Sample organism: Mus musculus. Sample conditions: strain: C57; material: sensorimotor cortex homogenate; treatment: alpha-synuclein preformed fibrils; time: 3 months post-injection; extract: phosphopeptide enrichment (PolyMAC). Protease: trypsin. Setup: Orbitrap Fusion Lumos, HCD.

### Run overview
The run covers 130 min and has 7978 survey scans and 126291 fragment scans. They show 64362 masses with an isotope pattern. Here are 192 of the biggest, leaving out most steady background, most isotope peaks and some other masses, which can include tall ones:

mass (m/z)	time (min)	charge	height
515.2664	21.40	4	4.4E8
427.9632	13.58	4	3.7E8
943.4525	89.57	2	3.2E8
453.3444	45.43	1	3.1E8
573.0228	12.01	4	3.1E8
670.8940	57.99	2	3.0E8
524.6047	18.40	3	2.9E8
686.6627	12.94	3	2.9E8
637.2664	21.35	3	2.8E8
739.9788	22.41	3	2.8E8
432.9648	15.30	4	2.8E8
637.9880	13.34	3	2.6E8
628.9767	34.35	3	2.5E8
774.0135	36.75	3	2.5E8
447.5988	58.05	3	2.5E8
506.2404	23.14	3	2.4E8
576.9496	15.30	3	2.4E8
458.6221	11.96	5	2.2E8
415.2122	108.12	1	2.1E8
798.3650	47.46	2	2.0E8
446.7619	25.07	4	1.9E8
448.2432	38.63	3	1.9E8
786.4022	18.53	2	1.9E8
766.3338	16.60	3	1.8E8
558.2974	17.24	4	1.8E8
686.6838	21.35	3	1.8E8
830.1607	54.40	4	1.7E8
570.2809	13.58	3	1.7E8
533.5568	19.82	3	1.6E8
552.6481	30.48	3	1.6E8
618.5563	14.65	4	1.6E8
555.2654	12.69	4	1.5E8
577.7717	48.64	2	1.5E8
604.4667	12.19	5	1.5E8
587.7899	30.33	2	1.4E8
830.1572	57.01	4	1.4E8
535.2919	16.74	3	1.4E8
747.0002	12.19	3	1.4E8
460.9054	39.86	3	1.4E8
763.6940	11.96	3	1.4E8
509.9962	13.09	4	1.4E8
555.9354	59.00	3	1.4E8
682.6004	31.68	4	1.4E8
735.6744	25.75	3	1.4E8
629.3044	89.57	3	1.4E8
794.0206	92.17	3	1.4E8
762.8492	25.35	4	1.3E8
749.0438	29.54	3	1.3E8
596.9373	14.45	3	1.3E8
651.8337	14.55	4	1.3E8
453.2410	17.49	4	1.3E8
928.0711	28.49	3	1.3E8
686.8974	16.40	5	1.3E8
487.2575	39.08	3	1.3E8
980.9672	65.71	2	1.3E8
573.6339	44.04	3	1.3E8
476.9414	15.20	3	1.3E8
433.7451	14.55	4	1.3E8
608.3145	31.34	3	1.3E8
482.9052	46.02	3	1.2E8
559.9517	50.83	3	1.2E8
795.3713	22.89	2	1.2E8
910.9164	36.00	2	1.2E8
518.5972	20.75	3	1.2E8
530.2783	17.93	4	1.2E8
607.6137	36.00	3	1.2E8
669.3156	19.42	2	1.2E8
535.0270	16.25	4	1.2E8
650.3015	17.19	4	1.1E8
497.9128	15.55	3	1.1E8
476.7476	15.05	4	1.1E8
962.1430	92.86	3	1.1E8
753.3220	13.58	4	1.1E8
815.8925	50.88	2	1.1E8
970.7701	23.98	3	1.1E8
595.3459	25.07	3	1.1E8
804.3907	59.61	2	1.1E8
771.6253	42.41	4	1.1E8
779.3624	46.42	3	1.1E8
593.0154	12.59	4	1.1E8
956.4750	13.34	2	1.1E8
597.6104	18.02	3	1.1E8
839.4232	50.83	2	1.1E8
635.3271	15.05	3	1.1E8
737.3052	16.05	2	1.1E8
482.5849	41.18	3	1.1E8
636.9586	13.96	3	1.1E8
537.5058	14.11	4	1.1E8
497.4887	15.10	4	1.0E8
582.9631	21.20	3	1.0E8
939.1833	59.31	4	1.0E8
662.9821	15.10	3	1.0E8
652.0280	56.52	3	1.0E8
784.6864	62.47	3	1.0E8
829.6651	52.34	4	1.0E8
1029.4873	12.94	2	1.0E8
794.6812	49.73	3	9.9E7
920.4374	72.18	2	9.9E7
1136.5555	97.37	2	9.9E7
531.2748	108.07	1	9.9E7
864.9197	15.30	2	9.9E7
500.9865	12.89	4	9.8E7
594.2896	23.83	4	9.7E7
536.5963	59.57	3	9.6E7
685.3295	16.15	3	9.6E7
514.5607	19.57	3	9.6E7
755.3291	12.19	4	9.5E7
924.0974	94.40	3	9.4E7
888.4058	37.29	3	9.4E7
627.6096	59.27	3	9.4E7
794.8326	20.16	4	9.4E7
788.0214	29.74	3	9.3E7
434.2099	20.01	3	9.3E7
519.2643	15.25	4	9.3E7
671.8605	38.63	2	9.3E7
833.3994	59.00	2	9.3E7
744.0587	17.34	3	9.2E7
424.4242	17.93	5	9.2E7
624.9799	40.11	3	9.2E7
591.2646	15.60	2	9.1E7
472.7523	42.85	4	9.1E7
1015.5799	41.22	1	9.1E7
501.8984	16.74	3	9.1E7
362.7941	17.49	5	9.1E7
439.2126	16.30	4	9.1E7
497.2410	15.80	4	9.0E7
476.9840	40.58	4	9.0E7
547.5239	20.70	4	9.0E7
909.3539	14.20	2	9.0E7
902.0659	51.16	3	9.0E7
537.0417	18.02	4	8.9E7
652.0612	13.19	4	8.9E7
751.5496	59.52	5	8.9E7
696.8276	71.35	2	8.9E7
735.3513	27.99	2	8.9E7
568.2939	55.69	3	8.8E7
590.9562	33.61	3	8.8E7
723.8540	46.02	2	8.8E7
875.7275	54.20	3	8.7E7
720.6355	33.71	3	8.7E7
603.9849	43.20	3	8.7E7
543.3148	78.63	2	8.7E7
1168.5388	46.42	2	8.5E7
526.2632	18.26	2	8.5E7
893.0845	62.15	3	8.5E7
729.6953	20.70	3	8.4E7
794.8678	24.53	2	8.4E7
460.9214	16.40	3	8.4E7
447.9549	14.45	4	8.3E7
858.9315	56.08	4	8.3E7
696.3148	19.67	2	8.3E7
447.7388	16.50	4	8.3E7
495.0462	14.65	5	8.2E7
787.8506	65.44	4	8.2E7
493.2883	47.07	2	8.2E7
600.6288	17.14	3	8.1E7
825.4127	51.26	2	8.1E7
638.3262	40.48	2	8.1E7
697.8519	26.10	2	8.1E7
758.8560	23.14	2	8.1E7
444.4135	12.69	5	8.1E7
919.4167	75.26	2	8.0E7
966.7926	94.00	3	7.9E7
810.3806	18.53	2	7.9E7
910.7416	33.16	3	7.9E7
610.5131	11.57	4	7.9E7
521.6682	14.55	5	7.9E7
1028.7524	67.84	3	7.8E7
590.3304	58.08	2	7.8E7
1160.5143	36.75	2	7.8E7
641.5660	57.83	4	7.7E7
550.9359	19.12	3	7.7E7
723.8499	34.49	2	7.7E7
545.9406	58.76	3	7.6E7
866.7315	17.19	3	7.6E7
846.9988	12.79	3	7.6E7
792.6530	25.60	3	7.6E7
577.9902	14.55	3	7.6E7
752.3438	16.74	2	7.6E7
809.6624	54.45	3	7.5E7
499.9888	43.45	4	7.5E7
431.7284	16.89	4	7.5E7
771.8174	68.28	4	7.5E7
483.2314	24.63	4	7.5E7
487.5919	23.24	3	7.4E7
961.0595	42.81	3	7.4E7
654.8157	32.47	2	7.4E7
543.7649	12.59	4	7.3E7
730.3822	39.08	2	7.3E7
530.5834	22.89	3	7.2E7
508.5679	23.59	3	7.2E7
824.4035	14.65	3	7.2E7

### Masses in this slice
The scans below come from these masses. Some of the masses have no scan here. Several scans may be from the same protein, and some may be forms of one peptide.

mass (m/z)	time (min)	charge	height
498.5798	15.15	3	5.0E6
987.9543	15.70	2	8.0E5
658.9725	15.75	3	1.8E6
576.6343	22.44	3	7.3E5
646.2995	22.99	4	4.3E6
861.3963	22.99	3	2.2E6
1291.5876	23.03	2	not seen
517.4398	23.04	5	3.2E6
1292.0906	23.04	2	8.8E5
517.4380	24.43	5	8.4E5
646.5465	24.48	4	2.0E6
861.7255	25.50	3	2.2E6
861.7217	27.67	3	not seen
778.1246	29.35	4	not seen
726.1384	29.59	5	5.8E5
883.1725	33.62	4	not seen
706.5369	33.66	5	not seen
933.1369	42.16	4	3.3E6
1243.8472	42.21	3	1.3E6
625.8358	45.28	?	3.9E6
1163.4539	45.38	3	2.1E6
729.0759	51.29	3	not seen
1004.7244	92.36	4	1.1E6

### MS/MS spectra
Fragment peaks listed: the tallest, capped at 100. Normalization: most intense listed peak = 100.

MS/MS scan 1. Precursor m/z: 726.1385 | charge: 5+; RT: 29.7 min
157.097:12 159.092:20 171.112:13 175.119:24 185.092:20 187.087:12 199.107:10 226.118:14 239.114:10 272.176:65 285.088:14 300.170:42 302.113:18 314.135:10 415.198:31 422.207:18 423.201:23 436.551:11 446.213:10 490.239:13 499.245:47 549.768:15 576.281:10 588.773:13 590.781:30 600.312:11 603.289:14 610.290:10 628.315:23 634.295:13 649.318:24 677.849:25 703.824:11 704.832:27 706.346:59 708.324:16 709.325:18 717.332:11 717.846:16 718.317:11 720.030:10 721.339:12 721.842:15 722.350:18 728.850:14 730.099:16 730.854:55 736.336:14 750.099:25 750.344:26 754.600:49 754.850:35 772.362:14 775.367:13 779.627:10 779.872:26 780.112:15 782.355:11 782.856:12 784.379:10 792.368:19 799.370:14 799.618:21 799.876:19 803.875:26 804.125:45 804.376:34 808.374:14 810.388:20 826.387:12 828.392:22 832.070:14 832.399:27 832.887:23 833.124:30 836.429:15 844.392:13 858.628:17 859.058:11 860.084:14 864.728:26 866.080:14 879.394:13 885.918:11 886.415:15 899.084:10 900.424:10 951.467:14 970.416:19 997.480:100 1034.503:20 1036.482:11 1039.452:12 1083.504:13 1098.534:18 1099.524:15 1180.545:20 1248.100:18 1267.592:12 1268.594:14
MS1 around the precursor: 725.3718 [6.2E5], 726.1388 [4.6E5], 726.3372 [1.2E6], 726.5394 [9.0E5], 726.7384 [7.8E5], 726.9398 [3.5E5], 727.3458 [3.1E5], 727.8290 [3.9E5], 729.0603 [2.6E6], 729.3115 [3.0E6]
Likeliest peptide: IWDPTPSHTPAGAATPGRGDT(+79.97)PGHATPGHGGATSSAR
Confidence: 50%
Not ruled out: IWDPTPSHTPAGAAT(+79.97)PGRGDTPGHATPGHGGATSSAR (prob. 15%); IWDPTPSHT(+79.97)PAGAATPGRGDTPGHATPGHGGATSSAR (prob. 10%); IWDPT(+79.97)PSHTPAGAATPGRGDTPGHATPGHGGATSSAR (prob. 5%)
Source protein: Splicing factor 3B subunit 1 (Sf3b1, Q99NB9)
Peaks accounted for (top candidate): 175.119 (y(1)), 706.346 (y(8)), 422.207 (y(9)^2), 900.424 (y(10)), 997.480 (y(11)), 499.245 (y(11)^2), 1098.534 (y(12)), 549.768 (y(12)^2), 730.854 (y(16)^2), 864.728 (y(28)^3), 300.170 (b(2)), 415.198 (b(3)), 826.387 (y(9)-NH3), 490.239 (y(11)-H2O^2), 576.281 (y(13)-H2O^2), 721.842 (y(16)-H2O^2), 1099.524 (y(24)-H3PO4^2), 272.176 (a(2)), 226.118 (int. PAG), 314.135 (int. DPT), 423.201 (int. TPSH), 159.092 (imm. W), 722.350 (y(16)-H2O^2 isotope)

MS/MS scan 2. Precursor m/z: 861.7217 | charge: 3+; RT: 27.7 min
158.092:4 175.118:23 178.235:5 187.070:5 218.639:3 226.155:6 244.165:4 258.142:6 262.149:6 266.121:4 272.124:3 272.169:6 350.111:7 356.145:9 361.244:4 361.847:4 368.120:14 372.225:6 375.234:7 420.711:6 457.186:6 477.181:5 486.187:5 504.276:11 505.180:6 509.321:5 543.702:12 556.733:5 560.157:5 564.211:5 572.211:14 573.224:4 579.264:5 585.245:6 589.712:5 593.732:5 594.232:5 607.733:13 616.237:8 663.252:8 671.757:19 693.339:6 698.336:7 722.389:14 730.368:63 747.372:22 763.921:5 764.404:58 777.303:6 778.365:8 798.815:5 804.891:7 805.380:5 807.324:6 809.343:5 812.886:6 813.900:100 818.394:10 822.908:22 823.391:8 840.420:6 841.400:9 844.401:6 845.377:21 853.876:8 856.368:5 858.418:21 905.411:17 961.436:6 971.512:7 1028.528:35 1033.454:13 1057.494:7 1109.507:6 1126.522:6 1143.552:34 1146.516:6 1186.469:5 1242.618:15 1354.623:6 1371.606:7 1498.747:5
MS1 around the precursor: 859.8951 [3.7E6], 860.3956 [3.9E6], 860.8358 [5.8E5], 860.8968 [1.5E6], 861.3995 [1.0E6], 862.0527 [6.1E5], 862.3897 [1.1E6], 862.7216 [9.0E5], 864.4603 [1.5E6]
Likeliest peptide: DN(+0.98)HHQGSHGDGAQVNGIQPEEISR
Confidence: 95%
Not ruled out: nothing close
Source protein: General vesicular transport factor p115 (Uso1, Q9Z1Z0)
Peaks accounted for: 175.118 (y(1)), 262.149 (y(2)), 375.234 (y(3)), 504.276 (y(4)), 730.368 (y(6)), 858.418 (y(7)), 971.512 (y(8)), 1028.528 (y(9)), 368.120 (b(3)), 505.180 (b(4)), 777.303 (b(7)), 486.187 (b(9)^2), 543.702 (b(10)^2), 572.211 (b(11)^2), 607.733 (b(12)^2), 671.757 (b(13)^2), 158.092 (y(1)-NH3), 840.420 (y(7)-H2O), 841.400 (y(7)-NH3), 420.711 (y(7)-H2O^2), 350.111 (b(3)-H2O), 477.181 (b(9)-H2O^2), 663.252 (b(13)-NH3^2), 356.145 (int. PEE)

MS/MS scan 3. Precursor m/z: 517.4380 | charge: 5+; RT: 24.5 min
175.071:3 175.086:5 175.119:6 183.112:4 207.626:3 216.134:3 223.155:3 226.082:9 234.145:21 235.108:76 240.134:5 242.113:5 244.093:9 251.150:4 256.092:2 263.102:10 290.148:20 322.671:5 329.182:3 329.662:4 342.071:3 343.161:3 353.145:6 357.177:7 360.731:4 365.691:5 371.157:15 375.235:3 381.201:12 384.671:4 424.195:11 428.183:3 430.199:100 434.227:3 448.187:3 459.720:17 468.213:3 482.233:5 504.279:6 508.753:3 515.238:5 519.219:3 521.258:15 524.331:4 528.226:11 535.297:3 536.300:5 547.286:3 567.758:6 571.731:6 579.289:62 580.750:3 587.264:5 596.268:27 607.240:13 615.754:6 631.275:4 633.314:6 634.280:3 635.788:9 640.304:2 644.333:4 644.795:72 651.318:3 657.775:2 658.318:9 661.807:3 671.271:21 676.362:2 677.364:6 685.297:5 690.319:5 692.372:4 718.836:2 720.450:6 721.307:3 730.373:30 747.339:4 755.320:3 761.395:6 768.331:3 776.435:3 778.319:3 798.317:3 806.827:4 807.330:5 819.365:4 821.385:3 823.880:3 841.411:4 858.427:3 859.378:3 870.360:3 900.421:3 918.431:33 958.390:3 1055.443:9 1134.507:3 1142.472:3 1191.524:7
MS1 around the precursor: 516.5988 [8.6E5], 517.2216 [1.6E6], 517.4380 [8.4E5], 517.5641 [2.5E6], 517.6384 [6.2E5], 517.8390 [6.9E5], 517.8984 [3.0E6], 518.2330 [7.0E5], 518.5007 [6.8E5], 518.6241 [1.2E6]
Same neutral mass as scan 2, in a different charge state, but 3 min earlier. A modification may sit on another residue here, which would move the fragments between the two sites. Recurring here: scan 2's y(1), y(3), y(4), y(6) and y(7).
Likeliest peptide: DNHHQGSHGDGAQVN(+0.98)GIQPEEISR
Confidence: 85%
Not ruled out: nothing close
Source protein: General vesicular transport factor p115 (Uso1, Q9Z1Z0)
Peaks accounted for: 175.119 (y(1)), 375.235 (y(3)), 504.279 (y(4)), 633.314 (y(5)), 730.373 (y(6)), 365.691 (y(6)^2), 858.427 (y(7)), 651.318 (y(19)^3), 607.240 (b(12)^2), 671.271 (b(13)^2), 778.319 (b(15)^2), 519.219 (b(15)^3), 806.827 (b(16)^2), 357.177 (y(6)-NH3^2), 841.411 (y(7)-NH3), 448.187 (b(8)-H2O^2), 798.317 (b(16)-NH3^2), 807.330 (b(16)^2 isotope)

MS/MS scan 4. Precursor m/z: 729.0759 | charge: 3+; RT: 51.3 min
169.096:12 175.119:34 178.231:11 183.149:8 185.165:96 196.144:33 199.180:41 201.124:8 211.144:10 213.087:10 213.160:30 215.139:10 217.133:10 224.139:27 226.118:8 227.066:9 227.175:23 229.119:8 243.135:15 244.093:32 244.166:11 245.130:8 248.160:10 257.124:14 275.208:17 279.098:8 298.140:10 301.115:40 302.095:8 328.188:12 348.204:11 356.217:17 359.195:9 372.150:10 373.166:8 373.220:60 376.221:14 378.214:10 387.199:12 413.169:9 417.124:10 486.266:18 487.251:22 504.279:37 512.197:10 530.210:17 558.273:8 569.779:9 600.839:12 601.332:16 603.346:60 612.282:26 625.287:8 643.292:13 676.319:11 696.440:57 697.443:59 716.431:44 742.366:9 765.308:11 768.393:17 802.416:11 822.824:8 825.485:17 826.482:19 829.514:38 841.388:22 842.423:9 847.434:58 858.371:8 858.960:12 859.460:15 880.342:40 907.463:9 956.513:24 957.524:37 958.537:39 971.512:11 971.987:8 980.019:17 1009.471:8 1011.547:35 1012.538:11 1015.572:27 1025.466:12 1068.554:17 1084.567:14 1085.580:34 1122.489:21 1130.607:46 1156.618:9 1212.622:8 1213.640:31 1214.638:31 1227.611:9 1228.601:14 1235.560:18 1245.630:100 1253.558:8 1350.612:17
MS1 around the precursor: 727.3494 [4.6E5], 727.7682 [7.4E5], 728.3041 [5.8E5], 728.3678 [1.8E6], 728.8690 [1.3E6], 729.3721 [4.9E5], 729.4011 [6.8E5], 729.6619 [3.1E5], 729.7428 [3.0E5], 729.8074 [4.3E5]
Likeliest peptide: no confident match
Some peaks fit a peptide that may have been co-isolated: VLDDGELLVQQTK [z=2] - 213.160 (b(2)), 248.160 (y(2)), 328.188 (b(3)), 376.221 (y(3)), 504.279 (y(4)), 603.346 (y(5)), 716.431 (y(6)), 742.366 (b(7)), 829.514 (y(7)), 1015.572 (y(9)), 1130.607 (y(10)), 1245.630 (y(11))

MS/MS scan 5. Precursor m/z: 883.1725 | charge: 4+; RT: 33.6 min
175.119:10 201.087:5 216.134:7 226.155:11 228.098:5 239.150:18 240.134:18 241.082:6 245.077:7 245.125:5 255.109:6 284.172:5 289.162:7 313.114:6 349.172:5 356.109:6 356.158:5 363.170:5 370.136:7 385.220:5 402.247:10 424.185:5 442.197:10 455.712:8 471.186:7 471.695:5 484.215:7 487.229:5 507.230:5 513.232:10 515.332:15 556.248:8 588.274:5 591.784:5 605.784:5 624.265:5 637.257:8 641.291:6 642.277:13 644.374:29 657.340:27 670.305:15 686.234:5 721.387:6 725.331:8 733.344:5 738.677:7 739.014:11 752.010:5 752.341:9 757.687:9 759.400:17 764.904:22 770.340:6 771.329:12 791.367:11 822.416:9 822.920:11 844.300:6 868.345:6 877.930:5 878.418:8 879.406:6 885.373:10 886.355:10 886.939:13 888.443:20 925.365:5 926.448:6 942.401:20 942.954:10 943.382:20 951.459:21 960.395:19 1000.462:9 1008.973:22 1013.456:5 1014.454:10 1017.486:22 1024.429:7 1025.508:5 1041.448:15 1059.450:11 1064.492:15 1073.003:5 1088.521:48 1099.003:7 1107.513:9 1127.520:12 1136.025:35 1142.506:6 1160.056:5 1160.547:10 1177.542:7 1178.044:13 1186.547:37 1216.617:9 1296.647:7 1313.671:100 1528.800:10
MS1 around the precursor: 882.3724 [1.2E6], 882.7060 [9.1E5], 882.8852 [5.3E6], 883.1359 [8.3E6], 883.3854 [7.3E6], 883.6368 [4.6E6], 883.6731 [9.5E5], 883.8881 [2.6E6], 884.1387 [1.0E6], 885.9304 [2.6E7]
Likeliest peptide: SRNETHGQGSGVEILENRPYTDGPGGSGQYTHK with an M+1 precursor
Confidence: 85%
Not ruled out: nothing close
Source protein: Membrane-associated phosphatidylinositol transfer protein 2 (Pitpnm2, Q6ZPQ6)
Peaks accounted for: 284.172 (y(2)), 385.220 (y(3)), 245.125 (y(6)^3), 1088.521 (y(11)), 1160.056 (y(21)^2), 487.229 (b(4)), 588.274 (b(5)), 725.331 (b(6)), 363.170 (b(6)^2), 455.712 (b(8)^2), 556.248 (b(11)^2), 605.784 (b(12)^2), 670.305 (b(13)^2), 878.418 (prec-H2O^4)

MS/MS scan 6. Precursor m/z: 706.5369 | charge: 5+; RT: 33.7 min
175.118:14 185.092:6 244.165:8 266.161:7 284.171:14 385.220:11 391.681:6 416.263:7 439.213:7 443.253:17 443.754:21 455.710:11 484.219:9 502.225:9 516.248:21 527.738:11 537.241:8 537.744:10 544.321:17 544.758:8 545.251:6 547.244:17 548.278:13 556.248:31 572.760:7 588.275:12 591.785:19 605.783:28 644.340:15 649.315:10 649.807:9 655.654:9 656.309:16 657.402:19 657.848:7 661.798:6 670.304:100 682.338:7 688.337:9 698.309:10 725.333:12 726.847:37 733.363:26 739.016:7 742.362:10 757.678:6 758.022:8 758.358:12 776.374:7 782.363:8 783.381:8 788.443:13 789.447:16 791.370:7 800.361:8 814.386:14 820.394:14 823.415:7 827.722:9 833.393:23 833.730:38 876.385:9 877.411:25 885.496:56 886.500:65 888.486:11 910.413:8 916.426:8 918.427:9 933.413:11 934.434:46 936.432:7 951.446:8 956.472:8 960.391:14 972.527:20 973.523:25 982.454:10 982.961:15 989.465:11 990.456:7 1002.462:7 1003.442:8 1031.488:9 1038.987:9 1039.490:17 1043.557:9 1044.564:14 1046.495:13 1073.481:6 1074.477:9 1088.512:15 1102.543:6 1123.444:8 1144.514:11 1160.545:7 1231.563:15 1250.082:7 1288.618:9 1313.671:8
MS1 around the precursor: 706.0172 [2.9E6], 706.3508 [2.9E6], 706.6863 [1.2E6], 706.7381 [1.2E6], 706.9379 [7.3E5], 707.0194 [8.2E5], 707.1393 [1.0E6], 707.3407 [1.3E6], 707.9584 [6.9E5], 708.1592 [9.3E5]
Likeliest peptide: SRNETHGQGSGVEILENRPYTDGPGGSGQYTHK
Confidence: 99%
Not ruled out: nothing close
Source protein: Membrane-associated phosphatidylinositol transfer protein 2 (Pitpnm2, Q6ZPQ6)
Peaks accounted for: 284.171 (y(2)), 385.220 (y(3)), 548.278 (y(4)), 733.363 (y(6)), 820.394 (y(7)), 877.411 (y(8)), 439.213 (y(8)^2), 934.434 (y(9)), 1031.488 (y(10)), 516.248 (y(10)^2), 1088.512 (y(11)), 544.758 (y(11)^2), 982.454 (y(18)^2), 1038.987 (y(19)^2), 916.426 (y(26)^3), 588.275 (b(5)), 725.333 (b(6)), 782.363 (b(7)), 391.681 (b(7)^2), 910.413 (b(8)), 455.710 (b(8)^2), 484.219 (b(9)^2), 527.738 (b(10)^2), 556.248 (b(11)^2), 605.783 (b(12)^2), 670.304 (b(13)^2), 726.847 (b(14)^2), 783.381 (b(15)^2), 655.654 (b(18)^3), 742.362 (b(20)^3), 814.386 (b(22)^3), 833.393 (b(23)^3), 266.161 (y(2)-H2O), 547.244 (b(11)-H2O^2), 661.798 (b(13)-NH3^2), 833.730 (b(23)^3 isotope), 982.961 (y(18)^2 isotope), 1039.490 (y(19)^2 isotope)

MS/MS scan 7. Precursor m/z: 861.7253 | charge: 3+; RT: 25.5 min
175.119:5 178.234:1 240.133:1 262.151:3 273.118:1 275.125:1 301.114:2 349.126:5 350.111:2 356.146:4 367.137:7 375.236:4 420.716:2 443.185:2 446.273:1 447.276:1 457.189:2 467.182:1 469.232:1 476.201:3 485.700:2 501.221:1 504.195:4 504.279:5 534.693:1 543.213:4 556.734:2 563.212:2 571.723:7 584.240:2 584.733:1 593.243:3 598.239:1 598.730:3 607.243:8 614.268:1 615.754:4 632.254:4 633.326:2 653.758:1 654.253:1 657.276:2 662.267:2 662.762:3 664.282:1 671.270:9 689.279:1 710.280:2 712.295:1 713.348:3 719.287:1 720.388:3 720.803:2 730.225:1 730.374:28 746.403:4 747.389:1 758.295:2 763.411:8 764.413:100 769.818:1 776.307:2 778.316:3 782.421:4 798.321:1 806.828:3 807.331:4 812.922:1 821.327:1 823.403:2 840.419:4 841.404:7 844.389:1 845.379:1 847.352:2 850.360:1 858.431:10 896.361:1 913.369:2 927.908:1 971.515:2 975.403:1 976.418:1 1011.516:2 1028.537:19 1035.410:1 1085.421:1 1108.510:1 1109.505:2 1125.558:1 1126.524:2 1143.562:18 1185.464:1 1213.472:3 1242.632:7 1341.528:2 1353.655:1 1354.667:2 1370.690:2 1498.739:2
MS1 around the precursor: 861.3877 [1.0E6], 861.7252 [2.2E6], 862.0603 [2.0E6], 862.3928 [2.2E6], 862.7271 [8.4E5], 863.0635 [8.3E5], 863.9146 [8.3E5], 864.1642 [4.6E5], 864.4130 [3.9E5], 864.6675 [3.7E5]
The same neutral mass as scan 3, at another charge. Recurring here: that scan's b(15)^2, b(16)^2, y(1), y(3), y(4), y(5), y(6) and y(7).
Likeliest peptide: DNHHQGSHGDGAQVN(+0.98)GIQPEEISR
Confidence: 99%
Not ruled out: nothing close
Source protein: General vesicular transport factor p115 (Uso1, Q9Z1Z0)
Peaks accounted for: 175.119 (y(1)), 262.151 (y(2)), 375.236 (y(3)), 504.279 (y(4)), 633.326 (y(5)), 730.374 (y(6)), 858.431 (y(7)), 971.515 (y(8)), 1028.537 (y(9)), 1143.562 (y(10)), 1242.632 (y(11)), 1370.690 (y(12)), 1498.739 (y(14)), 367.137 (b(3)), 504.195 (b(4)), 632.254 (b(5)), 689.279 (b(6)), 776.307 (b(7)), 913.369 (b(8)), 457.189 (b(8)^2), 485.700 (b(9)^2), 1085.421 (b(10)), 543.213 (b(10)^2), 571.723 (b(11)^2), 1213.472 (b(12)), 607.243 (b(12)^2), 1341.528 (b(13)), 671.270 (b(13)^2), 720.803 (b(14)^2), 778.316 (b(15)^2), 806.828 (b(16)^2), 713.348 (y(6)-NH3), 840.419 (y(7)-H2O), 841.404 (y(7)-NH3), 420.716 (y(7)-H2O^2), 1011.516 (y(9)-NH3), 1125.558 (y(10)-H2O), 1126.524 (y(10)-NH3), 1353.655 (y(12)-NH3), 349.126 (b(3)-H2O), 350.111 (b(3)-NH3), 758.295 (b(7)-H2O), 534.693 (b(10)-NH3^2), 563.212 (b(11)-NH3^2), 598.239 (b(12)-H2O^2), 598.730 (b(12)-NH3^2), 662.267 (b(13)-H2O^2), 662.762 (b(13)-NH3^2), 712.295 (b(14)-NH3^2), 798.321 (b(16)-NH3^2), 476.201 (a(4)), 273.118 (int. QGS), 275.125 (int. HH), 301.114 (int. GDGA), 356.146 (int. PEE), 469.232 (int. PEEI), 807.331 (b(16)^2 isotope), 1354.667 (y(12)-NH3 isotope)

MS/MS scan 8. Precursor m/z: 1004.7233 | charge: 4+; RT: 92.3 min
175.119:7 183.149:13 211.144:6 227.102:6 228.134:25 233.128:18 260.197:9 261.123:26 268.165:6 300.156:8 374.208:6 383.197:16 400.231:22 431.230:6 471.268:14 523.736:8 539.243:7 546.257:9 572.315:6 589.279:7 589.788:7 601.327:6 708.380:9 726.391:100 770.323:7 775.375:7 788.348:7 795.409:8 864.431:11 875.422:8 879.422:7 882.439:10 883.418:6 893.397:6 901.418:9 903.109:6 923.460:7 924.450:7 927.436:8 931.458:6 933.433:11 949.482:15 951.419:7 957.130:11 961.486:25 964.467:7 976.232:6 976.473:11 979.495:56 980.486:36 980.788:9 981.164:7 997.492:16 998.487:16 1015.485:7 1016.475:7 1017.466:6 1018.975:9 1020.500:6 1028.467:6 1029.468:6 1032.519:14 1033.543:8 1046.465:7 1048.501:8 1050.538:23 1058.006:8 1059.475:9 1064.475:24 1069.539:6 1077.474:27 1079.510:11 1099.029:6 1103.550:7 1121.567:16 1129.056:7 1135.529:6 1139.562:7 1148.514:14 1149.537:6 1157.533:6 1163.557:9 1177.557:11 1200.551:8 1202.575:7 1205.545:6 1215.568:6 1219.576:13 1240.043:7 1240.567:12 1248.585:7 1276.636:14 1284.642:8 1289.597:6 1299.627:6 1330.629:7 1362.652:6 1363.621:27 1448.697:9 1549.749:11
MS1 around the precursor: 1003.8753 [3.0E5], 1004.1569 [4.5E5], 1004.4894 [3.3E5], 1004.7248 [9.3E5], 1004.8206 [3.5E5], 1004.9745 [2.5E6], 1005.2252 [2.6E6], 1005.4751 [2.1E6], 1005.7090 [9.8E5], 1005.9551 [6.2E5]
Likeliest peptide: YPLGDGC(+57.02)STLLADVLQTHNTVFQEHAAPSS(+79.97)PGTAPAGR
Confidence: 95%
Not ruled out: nothing close
Source protein: Membrane-associated phosphatidylinositol transfer protein 2 (Pitpnm2, Q6ZPQ6)
Peaks accounted for: 175.119 (y(1)), 400.231 (y(4)), 471.268 (y(5)), 572.315 (y(6)), 726.391 (y(8)), 893.397 (y(9)), 1077.474 (y(11)), 539.243 (y(11)^2), 1148.514 (y(12)), 1157.533 (y(33)^3), 261.123 (b(2)), 374.208 (b(3)), 431.230 (b(4)), 546.257 (b(5)), 1064.475 (b(10)), 1177.557 (b(11)), 1248.585 (b(12)), 1363.621 (b(13)), 1330.629 (b(24)^2), 708.380 (y(8)-H2O), 795.409 (y(9)-H3PO4), 882.439 (y(10)-H3PO4), 979.495 (y(11)-H3PO4), 1050.538 (y(12)-H3PO4), 1121.567 (y(13)-H3PO4), 1029.468 (y(20)-NH3^2), 1046.465 (b(10)-H2O), 233.128 (a(2)), 183.149 (int. PL-CO), 211.144 (int. PL), 268.165 (int. PLG), 300.156 (int. LAD)

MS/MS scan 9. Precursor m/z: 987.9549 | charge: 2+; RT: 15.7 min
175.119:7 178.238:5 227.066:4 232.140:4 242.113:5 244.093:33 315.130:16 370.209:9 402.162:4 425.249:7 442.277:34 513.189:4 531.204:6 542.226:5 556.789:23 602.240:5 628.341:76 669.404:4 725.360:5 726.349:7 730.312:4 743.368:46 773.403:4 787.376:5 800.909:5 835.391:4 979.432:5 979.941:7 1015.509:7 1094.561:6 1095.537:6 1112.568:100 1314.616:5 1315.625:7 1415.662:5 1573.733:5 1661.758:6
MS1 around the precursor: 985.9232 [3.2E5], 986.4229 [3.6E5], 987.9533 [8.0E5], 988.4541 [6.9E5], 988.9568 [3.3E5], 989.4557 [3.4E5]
Likeliest peptide: DQASGTTSDPGSKN(+0.98)GEPLGR
Confidence: 99%
Not ruled out: nothing close
Source protein: Membrane-associated phosphatidylinositol transfer protein 2 (Pitpnm2, Q6ZPQ6)
Peaks accounted for: 175.119 (y(1)), 232.140 (y(2)), 442.277 (y(4)), 628.341 (y(6)), 743.368 (y(7)), 1015.509 (y(10)), 1112.568 (y(11)), 556.789 (y(11)^2), 1314.616 (y(13)), 1415.662 (y(14)), 1573.733 (y(16)), 787.376 (y(16)^2), 244.093 (b(2)), 315.130 (b(3)), 402.162 (b(4)), 425.249 (y(4)-NH3), 725.360 (y(7)-H2O), 726.349 (y(7)-NH3), 1094.561 (y(11)-H2O), 1095.537 (y(11)-NH3), 227.066 (b(2)-NH3), 542.226 (b(6)-H2O), 979.432 (prec-NH3^2), 242.113 (int. PGS), 370.209 (int. PGSK), 979.941 (prec-NH3^2 isotope), 1315.625 (y(13) isotope)

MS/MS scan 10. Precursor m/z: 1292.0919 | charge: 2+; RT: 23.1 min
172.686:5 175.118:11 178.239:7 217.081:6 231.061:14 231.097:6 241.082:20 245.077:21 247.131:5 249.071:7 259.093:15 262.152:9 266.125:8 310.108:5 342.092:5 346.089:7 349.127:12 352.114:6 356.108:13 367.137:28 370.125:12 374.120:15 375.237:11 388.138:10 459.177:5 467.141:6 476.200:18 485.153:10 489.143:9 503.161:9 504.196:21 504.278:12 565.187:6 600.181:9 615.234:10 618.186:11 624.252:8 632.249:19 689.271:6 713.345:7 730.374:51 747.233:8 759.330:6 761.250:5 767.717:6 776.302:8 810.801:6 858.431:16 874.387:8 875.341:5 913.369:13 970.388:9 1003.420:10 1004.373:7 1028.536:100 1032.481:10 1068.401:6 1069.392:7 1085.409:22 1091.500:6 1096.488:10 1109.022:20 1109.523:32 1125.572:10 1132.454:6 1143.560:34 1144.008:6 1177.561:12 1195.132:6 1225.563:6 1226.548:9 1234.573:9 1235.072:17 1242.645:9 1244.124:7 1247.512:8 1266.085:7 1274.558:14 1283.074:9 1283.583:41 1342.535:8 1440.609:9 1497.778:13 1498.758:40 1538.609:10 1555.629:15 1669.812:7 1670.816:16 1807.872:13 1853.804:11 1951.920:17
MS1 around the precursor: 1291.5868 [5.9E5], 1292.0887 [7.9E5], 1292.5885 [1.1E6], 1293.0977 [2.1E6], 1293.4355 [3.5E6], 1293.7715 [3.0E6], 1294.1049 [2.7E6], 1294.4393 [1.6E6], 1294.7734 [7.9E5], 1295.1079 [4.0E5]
The same neutral mass as scan 7, at another charge, but 2 min earlier. Shared peaks include scan 7's y(3), y(4), y(6), y(7), y(9), y(10), y(11) and y(14).
Likeliest peptide: DNHHQGSHGDGAQVN(+0.98)GIQPEEISR
Confidence: 99%
Not ruled out: nothing close
Source protein: General vesicular transport factor p115 (Uso1, Q9Z1Z0)
Peaks accounted for: 175.118 (y(1)), 262.152 (y(2)), 375.237 (y(3)), 504.278 (y(4)), 730.374 (y(6)), 858.431 (y(7)), 1028.536 (y(9)), 1143.560 (y(10)), 1242.645 (y(11)), 1498.758 (y(14)), 1670.816 (y(16)), 1807.872 (y(17)), 1951.920 (y(19)), 1109.022 (y(21)^2), 1177.561 (y(22)^2), 1234.573 (y(23)^2), 367.137 (b(3)), 504.196 (b(4)), 632.249 (b(5)), 689.271 (b(6)), 776.302 (b(7)), 913.369 (b(8)), 970.388 (b(9)), 1085.409 (b(10)), 1440.609 (b(14)), 1555.629 (b(15)), 1853.804 (b(18)), 713.345 (y(6)-NH3), 1125.572 (y(10)-H2O), 1225.563 (y(23)-H2O^2), 349.127 (b(3)-H2O), 615.234 (b(5)-NH3), 1068.401 (b(10)-NH3), 1538.609 (b(15)-NH3), 476.200 (a(4)), 1283.074 (prec-H2O^2), 1283.583 (prec-NH3^2), 231.097 (int. EE-CO), 241.082 (int. EE-H2O), 259.093 (int. EE), 266.125 (int. HQ), 1109.523 (y(21)^2 isotope), 1235.072 (y(23)^2 isotope)

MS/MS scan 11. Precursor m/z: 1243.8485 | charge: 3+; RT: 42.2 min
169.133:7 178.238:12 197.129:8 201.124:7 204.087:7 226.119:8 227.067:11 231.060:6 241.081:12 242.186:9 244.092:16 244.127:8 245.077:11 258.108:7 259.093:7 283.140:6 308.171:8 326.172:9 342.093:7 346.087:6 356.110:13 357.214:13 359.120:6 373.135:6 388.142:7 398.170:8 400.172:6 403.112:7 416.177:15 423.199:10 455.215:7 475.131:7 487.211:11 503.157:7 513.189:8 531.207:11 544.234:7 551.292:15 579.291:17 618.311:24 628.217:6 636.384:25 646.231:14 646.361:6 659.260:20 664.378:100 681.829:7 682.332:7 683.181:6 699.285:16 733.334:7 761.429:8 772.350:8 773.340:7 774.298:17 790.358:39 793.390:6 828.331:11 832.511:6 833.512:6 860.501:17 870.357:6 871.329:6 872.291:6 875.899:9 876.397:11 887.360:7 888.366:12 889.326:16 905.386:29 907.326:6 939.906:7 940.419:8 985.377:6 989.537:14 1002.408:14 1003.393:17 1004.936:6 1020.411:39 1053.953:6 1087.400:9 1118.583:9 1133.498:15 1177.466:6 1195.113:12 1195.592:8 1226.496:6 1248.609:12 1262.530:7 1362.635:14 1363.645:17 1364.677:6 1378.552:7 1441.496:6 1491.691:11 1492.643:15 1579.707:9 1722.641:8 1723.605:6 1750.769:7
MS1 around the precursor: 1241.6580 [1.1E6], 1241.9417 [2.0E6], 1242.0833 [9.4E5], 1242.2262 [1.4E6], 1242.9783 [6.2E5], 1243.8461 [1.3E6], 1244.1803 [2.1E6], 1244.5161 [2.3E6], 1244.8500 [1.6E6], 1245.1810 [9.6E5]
Likeliest peptide: LKDLGHPVEEEDESGDQEDDDDEIDDGDKDQDI
Confidence: 99%
Not ruled out: nothing close
Source protein: General vesicular transport factor p115 (Uso1, Q9Z1Z0)
Peaks accounted for: 618.311 (y(5)), 733.334 (y(6)), 790.358 (y(7)), 905.386 (y(8)), 1020.411 (y(9)), 1133.498 (y(10)), 1262.530 (y(11)), 1722.641 (y(15)), 242.186 (b(2)), 357.214 (b(3)), 664.378 (b(6)), 761.429 (b(7)), 860.501 (b(8)), 989.537 (b(9)), 1118.583 (b(10)), 1362.635 (b(12)), 681.829 (b(12)^2), 1491.691 (b(13)), 1750.769 (b(16)), 875.899 (b(16)^2), 939.906 (b(17)^2), 772.350 (y(7)-H2O), 773.340 (y(7)-NH3), 887.360 (y(8)-H2O), 888.366 (y(8)-NH3), 1002.408 (y(9)-H2O), 1003.393 (y(9)-NH3), 646.361 (b(6)-H2O), 636.384 (a(6)), 169.133 (int. PV-CO), 197.129 (int. PV), 227.067 (int. ED-H2O), 231.060 (int. DD), 241.081 (int. EE-H2O), 244.092 (int. DQ), 244.127 (int. KD), 245.077 (int. ED), 258.108 (int. QE), 259.093 (int. EE), 308.171 (int. LGH), 326.172 (int. PVE), 346.087 (int. DDD), 359.120 (int. DQD), 373.135 (int. DQE), 403.112 (int. DDGD), 416.177 (int. DGDK), 423.199 (int. DLGH), 455.215 (int. PVEE), 475.131 (int. EDDD), 487.211 (int. DKDQ), 503.157 (int. EEED), 699.285 (int. PVEEED), 682.332 (b(12)^2 isotope), 876.397 (b(16)^2 isotope), 1363.645 (b(12) isotope)

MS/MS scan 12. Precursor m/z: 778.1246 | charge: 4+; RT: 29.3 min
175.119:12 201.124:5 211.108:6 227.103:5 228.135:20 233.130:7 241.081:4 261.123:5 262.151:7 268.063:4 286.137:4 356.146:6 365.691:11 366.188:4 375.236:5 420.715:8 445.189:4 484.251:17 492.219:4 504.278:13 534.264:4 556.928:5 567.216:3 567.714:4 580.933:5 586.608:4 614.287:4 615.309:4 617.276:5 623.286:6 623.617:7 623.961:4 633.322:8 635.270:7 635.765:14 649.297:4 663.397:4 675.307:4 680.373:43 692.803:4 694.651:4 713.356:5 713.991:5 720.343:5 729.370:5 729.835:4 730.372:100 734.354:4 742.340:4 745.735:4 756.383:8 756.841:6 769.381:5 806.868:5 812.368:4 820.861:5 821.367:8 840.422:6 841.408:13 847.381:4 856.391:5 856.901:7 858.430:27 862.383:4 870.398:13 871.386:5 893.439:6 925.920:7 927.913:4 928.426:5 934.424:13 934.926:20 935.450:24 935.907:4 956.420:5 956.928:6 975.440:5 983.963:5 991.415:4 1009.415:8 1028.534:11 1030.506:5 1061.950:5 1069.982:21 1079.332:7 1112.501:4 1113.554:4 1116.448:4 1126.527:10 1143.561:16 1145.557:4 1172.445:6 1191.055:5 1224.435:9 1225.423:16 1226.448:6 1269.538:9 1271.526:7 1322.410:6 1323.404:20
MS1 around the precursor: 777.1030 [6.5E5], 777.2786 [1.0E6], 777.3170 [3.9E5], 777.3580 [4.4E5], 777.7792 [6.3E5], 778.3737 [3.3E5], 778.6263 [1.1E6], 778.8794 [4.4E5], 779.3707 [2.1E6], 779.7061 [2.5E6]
Likeliest peptide: VQLGKDN(+0.98)HHQGSHGDGAQVNGIQPEEISR with an M+1 precursor
Confidence: 90%
Not ruled out: nothing close
Source protein: General vesicular transport factor p115 (Uso1, Q9Z1Z0)
Peaks accounted for: 175.119 (y(1)), 262.151 (y(2)), 375.236 (y(3)), 504.278 (y(4)), 633.322 (y(5)), 730.372 (y(6)), 365.691 (y(6)^2), 858.430 (y(7)), 1028.534 (y(9)), 228.135 (b(2)), 756.383 (b(7)), 893.439 (b(8)), 1030.506 (b(9)), 720.343 (b(13)^2), 556.928 (b(16)^3), 870.398 (b(17)^2), 934.424 (b(18)^2), 623.286 (b(18)^3), 983.963 (b(19)^2), 615.309 (y(5)-H2O), 713.356 (y(6)-NH3), 840.422 (y(7)-H2O), 841.408 (y(7)-NH3), 420.715 (y(7)-H2O^2), 211.108 (b(2)-NH3), 925.920 (b(18)-NH3^2), 975.440 (b(19)-NH3^2), 356.146 (int. PEE), 623.617 (b(18)^3 isotope), 934.926 (b(18)^2 isotope)

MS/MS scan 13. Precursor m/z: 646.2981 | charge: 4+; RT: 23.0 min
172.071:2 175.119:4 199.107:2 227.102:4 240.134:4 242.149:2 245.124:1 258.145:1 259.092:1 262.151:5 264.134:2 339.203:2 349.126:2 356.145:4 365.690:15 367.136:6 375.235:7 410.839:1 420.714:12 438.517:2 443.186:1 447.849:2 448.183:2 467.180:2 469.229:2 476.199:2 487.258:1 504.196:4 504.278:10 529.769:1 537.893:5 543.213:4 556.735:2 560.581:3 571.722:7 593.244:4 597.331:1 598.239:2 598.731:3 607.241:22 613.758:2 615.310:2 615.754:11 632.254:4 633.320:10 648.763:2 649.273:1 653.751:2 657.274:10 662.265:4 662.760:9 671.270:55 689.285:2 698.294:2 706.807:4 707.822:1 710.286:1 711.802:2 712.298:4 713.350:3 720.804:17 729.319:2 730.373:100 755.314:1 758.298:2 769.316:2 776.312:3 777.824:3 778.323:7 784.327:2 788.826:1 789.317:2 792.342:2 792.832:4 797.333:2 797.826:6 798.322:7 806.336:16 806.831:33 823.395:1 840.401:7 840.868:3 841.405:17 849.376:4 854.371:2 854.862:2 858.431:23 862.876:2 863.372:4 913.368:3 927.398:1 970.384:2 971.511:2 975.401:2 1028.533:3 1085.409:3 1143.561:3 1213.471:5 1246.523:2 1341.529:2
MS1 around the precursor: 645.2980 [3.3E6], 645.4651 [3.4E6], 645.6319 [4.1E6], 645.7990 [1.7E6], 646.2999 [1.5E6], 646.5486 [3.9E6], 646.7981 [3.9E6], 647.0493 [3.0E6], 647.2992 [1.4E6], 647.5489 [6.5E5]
Compared with scan 2, the neutral mass is about 0.98 Da lighter. Shared peaks include that scan's y(1), y(2), y(3), y(4), y(6), y(7), y(8) and y(9). Shifted by that mass, divided by the ion's charge: scan 2's b(3) to 367.136, b(4) to 504.196, b(7) to 776.312, b(10)^2 to 543.213, b(11)^2 to 571.722.
Likeliest peptide: DNHHQGSHGDGAQVNGIQPEEISR
Confidence: 99%
Not ruled out: nothing close
Source protein: General vesicular transport factor p115 (Uso1, Q9Z1Z0)
Peaks accounted for: 175.119 (y(1)), 262.151 (y(2)), 375.235 (y(3)), 504.278 (y(4)), 633.320 (y(5)), 730.373 (y(6)), 365.690 (y(6)^2), 858.431 (y(7)), 971.511 (y(8)), 1028.533 (y(9)), 367.136 (b(3)), 504.196 (b(4)), 632.254 (b(5)), 776.312 (b(7)), 913.368 (b(8)), 970.384 (b(9)), 1085.409 (b(10)), 543.213 (b(10)^2), 571.722 (b(11)^2), 1213.471 (b(12)), 607.241 (b(12)^2), 1341.529 (b(13)), 671.270 (b(13)^2), 447.849 (b(13)^3), 720.804 (b(14)^2), 777.824 (b(15)^2), 806.336 (b(16)^2), 537.893 (b(16)^3), 862.876 (b(17)^2), 245.124 (y(2)-NH3), 615.310 (y(5)-H2O), 713.350 (y(6)-NH3), 841.405 (y(7)-NH3), 420.714 (y(7)-H2O^2), 349.126 (b(3)-H2O), 758.298 (b(7)-H2O), 448.183 (b(8)-H2O^2), 598.239 (b(12)-H2O^2), 598.731 (b(12)-NH3^2), 662.265 (b(13)-H2O^2), 662.760 (b(13)-NH3^2), 711.802 (b(14)-H2O^2), 769.316 (b(15)-NH3^2), 797.333 (b(16)-H2O^2), 797.826 (b(16)-NH3^2), 854.371 (b(17)-NH3^2), 476.199 (a(4)), 172.071 (int. NG), 199.107 (int. PE-CO), 227.102 (int. PE), 242.149 (int. IQ), 259.092 (int. EE), 339.203 (int. IQP), 356.145 (int. PEE), 469.229 (int. PEEI), 712.298 (b(14)-H2O^2 isotope), 798.322 (b(16)-NH3^2 isotope)

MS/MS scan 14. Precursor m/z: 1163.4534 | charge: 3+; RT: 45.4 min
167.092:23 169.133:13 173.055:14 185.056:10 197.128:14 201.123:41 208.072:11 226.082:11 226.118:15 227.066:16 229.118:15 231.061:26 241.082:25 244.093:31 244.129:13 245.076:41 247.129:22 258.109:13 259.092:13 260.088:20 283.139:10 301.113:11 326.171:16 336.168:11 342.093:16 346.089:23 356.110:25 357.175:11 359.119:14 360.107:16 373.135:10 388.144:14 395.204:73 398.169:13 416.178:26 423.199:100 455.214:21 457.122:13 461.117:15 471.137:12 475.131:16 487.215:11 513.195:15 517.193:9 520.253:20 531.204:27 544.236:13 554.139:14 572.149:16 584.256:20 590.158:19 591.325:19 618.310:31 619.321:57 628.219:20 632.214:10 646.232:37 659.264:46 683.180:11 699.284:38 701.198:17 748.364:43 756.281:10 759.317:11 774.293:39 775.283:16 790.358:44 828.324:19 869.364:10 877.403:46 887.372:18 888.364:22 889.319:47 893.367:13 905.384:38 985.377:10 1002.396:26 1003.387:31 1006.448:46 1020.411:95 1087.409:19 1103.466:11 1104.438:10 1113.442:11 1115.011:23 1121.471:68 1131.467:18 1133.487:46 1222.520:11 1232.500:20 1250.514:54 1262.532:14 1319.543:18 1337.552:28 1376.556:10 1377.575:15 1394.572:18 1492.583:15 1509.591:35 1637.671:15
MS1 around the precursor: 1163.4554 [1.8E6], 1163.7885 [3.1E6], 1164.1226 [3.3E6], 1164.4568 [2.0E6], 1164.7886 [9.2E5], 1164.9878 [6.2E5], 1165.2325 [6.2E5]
Against scan 11, this peptide measures about 241.19 Da lighter. Recurring here: scan 11's y(5), y(7), y(8), y(9), y(10) and y(11). Shifted by that mass: that scan's b(6) to 423.199 (b(4) here), b(7) to 520.253 (b(5) here), b(8) to 619.321 (b(6) here), b(9) to 748.364 (b(7) here), b(10) to 877.403 (b(8) here).
Likeliest peptide: DLGHPVEEEDESGDQEDDDDEIDDGDKDQDI
Confidence: 99%
Not ruled out: nothing close
Source protein: General vesicular transport factor p115 (Uso1, Q9Z1Z0)
Peaks accounted for: 247.129 (y(2)), 618.310 (y(5)), 790.358 (y(7)), 905.384 (y(8)), 1020.411 (y(9)), 1133.487 (y(10)), 1262.532 (y(11)), 1377.575 (y(12)), 1492.583 (y(13)), 1087.409 (y(29)^3), 229.118 (b(2)), 423.199 (b(4)), 520.253 (b(5)), 619.321 (b(6)), 748.364 (b(7)), 877.403 (b(8)), 1006.448 (b(9)), 1121.471 (b(10)), 1250.514 (b(11)), 1337.552 (b(12)), 1394.572 (b(13)), 1509.591 (b(14)), 1637.671 (b(15)), 357.175 (y(3)-H2O), 887.372 (y(8)-H2O), 888.364 (y(8)-NH3), 1002.396 (y(9)-H2O), 1003.387 (y(9)-NH3), 1103.466 (b(10)-H2O), 1232.500 (b(11)-H2O), 1319.543 (b(12)-H2O), 1376.556 (b(13)-H2O), 201.123 (a(2)), 395.204 (a(4)), 591.325 (a(6)), 1222.520 (a(11)), 169.133 (int. PV-CO), 173.055 (int. GD), 197.128 (int. PV), 227.066 (int. ED-H2O), 231.061 (int. DD), 241.082 (int. EE-H2O), 244.093 (int. DQ), 244.129 (int. DK), 245.076 (int. ED), 258.109 (int. QE), 259.092 (int. EE), 260.088 (int. SGD), 301.113 (int. GDQ), 326.171 (int. PVE), 342.093 (int. EDD-H2O), 346.089 (int. DDD), 359.119 (int. DQD), 360.107 (int. EDD), 373.135 (int. DQE), 388.144 (int. SGDQ), 416.178 (int. DGDK), 455.214 (int. PVEE), 461.117 (int. DDDD), 475.131 (int. EDDD), 487.215 (int. DKDQ), 584.256 (int. PVEEE), 699.284 (int. PVEEED)

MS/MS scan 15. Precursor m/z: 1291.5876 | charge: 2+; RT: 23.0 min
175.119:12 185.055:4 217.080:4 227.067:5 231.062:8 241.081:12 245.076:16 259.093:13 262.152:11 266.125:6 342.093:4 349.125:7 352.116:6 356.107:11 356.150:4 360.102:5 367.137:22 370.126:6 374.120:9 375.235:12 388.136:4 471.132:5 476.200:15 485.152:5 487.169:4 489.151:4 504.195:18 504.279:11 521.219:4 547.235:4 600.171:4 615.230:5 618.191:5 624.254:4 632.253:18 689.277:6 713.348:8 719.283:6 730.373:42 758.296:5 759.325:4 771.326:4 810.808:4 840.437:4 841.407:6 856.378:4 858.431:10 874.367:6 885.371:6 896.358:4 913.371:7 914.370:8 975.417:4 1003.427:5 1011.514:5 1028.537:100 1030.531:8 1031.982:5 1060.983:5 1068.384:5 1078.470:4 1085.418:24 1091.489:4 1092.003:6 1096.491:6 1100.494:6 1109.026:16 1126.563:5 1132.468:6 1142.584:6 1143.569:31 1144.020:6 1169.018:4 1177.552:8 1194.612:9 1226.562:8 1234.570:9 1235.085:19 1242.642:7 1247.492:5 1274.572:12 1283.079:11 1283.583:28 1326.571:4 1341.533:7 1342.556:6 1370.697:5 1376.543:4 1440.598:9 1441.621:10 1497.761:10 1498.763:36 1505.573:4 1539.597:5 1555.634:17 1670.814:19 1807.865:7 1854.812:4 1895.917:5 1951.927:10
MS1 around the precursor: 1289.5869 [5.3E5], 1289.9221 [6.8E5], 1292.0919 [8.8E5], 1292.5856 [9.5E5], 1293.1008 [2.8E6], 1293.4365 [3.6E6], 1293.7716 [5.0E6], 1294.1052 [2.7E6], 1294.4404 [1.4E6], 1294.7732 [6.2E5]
The same neutral mass as scan 13, at another charge and at about the same time. Recurring here: that scan's b(13), y(1), y(2), y(3), y(4), y(6), y(7) and y(9).
Likeliest peptide: DNHHQGSHGDGAQVNGIQPEEISR
Confidence: 99%
Not ruled out: nothing close
Source protein: General vesicular transport factor p115 (Uso1, Q9Z1Z0)
Peaks accounted for: 175.119 (y(1)), 262.152 (y(2)), 375.235 (y(3)), 504.279 (y(4)), 730.373 (y(6)), 858.431 (y(7)), 1028.537 (y(9)), 1142.584 (y(10)), 1497.761 (y(14)), 367.137 (b(3)), 504.195 (b(4)), 632.253 (b(5)), 689.277 (b(6)), 913.371 (b(8)), 1085.418 (b(10)), 1341.533 (b(13)), 1440.598 (b(14)), 713.348 (y(6)-NH3), 841.407 (y(7)-NH3), 1011.514 (y(9)-NH3), 349.125 (b(3)-H2O), 487.169 (b(4)-NH3), 615.230 (b(5)-NH3), 758.296 (b(7)-H2O), 1068.384 (b(10)-NH3), 476.200 (a(4)), 885.371 (a(8)), 1283.079 (prec-NH3^2), 241.081 (int. EE-H2O), 259.093 (int. EE), 266.125 (int. HQ), 914.370 (b(8) isotope), 1283.583 (prec-NH3^2 isotope)

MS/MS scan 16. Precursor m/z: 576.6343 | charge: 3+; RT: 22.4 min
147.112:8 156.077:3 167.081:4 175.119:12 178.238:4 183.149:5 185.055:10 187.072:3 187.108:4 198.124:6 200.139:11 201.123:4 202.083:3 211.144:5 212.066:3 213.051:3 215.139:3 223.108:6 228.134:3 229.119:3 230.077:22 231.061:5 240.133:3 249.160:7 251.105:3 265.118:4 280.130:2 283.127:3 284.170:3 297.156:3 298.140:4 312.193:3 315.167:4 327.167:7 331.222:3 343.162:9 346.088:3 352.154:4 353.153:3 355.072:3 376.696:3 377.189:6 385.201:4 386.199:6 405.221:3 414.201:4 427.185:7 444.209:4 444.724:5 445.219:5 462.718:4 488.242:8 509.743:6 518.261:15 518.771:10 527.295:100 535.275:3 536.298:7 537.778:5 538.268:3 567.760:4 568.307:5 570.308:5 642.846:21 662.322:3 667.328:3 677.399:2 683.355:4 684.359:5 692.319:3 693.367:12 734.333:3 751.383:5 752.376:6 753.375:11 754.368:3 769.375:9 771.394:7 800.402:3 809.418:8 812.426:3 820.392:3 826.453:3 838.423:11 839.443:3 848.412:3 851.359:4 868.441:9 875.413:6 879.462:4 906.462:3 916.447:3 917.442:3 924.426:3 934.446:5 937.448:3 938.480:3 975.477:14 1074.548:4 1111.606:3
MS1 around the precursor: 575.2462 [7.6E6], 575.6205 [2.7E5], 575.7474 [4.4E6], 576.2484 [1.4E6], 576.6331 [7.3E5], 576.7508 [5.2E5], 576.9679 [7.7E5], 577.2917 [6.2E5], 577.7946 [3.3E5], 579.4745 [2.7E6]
Likeliest peptide: DNITPLVHSGNPQAHK
Confidence: 99%
Not ruled out: nothing close
Source protein: Unconventional myosin-IXa (Myo9a, Q8C170)
Peaks accounted for: 147.112 (y(1)), 284.170 (y(2)), 751.383 (y(7)), 838.423 (y(8)), 975.477 (y(9)), 488.242 (y(9)^2), 1074.548 (y(10)), 537.778 (y(10)^2), 642.846 (y(12)^2), 693.367 (y(13)^2), 230.077 (b(2)), 343.162 (b(3)), 444.209 (b(4)), 820.392 (y(8)-H2O), 684.359 (y(13)-H2O^2), 212.066 (b(2)-H2O), 213.051 (b(2)-NH3), 427.185 (b(4)-NH3), 202.083 (a(2)), 315.167 (a(3)), 297.156 (int. PQA), 312.193 (int. ITP)

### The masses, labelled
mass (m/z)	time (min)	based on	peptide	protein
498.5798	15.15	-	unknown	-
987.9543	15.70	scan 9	DQASGTTSDPGSKN(+0.98)GEPLGR	Pitpnm2
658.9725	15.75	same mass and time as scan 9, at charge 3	DQASGTTSDPGSKN(+0.98)GEPLGR	Pitpnm2
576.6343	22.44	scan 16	DNITPLVHSGNPQAHK	Myo9a
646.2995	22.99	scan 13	DNHHQGSHGDGAQVNGIQPEEISR	Uso1
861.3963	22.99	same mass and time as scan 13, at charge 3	DNHHQGSHGDGAQVNGIQPEEISR	Uso1
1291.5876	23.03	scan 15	DNHHQGSHGDGAQVNGIQPEEISR	Uso1
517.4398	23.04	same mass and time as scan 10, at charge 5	DNHHQGSHGDGAQVN(+0.98)GIQPEEISR	Uso1
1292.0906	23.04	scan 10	DNHHQGSHGDGAQVN(+0.98)GIQPEEISR	Uso1
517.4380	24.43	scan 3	DNHHQGSHGDGAQVN(+0.98)GIQPEEISR	Uso1
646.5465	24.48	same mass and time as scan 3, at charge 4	DNHHQGSHGDGAQVN(+0.98)GIQPEEISR	Uso1
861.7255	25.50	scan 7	DNHHQGSHGDGAQVN(+0.98)GIQPEEISR	Uso1
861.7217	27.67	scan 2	DN(+0.98)HHQGSHGDGAQVNGIQPEEISR	Uso1
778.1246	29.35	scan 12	VQLGKDN(+0.98)HHQGSHGDGAQVNGIQPEEISR with an M+1 precursor	Uso1
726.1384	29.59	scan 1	IWDPTPSHTPAGAATPGRGDT(+79.97)PGHATPGHGGATSSAR (site uncertain)	Sf3b1
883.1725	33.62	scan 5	SRNETHGQGSGVEILENRPYTDGPGGSGQYTHK with an M+1 precursor	Pitpnm2
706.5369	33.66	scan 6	SRNETHGQGSGVEILENRPYTDGPGGSGQYTHK	Pitpnm2
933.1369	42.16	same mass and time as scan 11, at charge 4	LKDLGHPVEEEDESGDQEDDDDEIDDGDKDQDI	Uso1
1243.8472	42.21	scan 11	LKDLGHPVEEEDESGDQEDDDDEIDDGDKDQDI	Uso1
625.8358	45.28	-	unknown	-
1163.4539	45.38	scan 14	DLGHPVEEEDESGDQEDDDDEIDDGDKDQDI	Uso1
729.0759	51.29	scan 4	unknown	-
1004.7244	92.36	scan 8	YPLGDGC(+57.02)STLLADVLQTHNTVFQEHAAPSS(+79.97)PGTAPAGR	Pitpnm2

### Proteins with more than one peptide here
- Scans 2, 3, 7, 10, 11, 12, 13, 14 and 15: 4 peptides of General vesicular transport factor p115 (Uso1, Q9Z1Z0). These scans cover residues 706-734 and 927-959 of its 959 residues.
- Scans 5, 6, 8 and 9: 3 peptides of Membrane-associated phosphatidylinositol transfer protein 2 (Pitpnm2, Q6ZPQ6). These scans cover residues 29-61, 276-295 and 777-814 of its 1335 residues.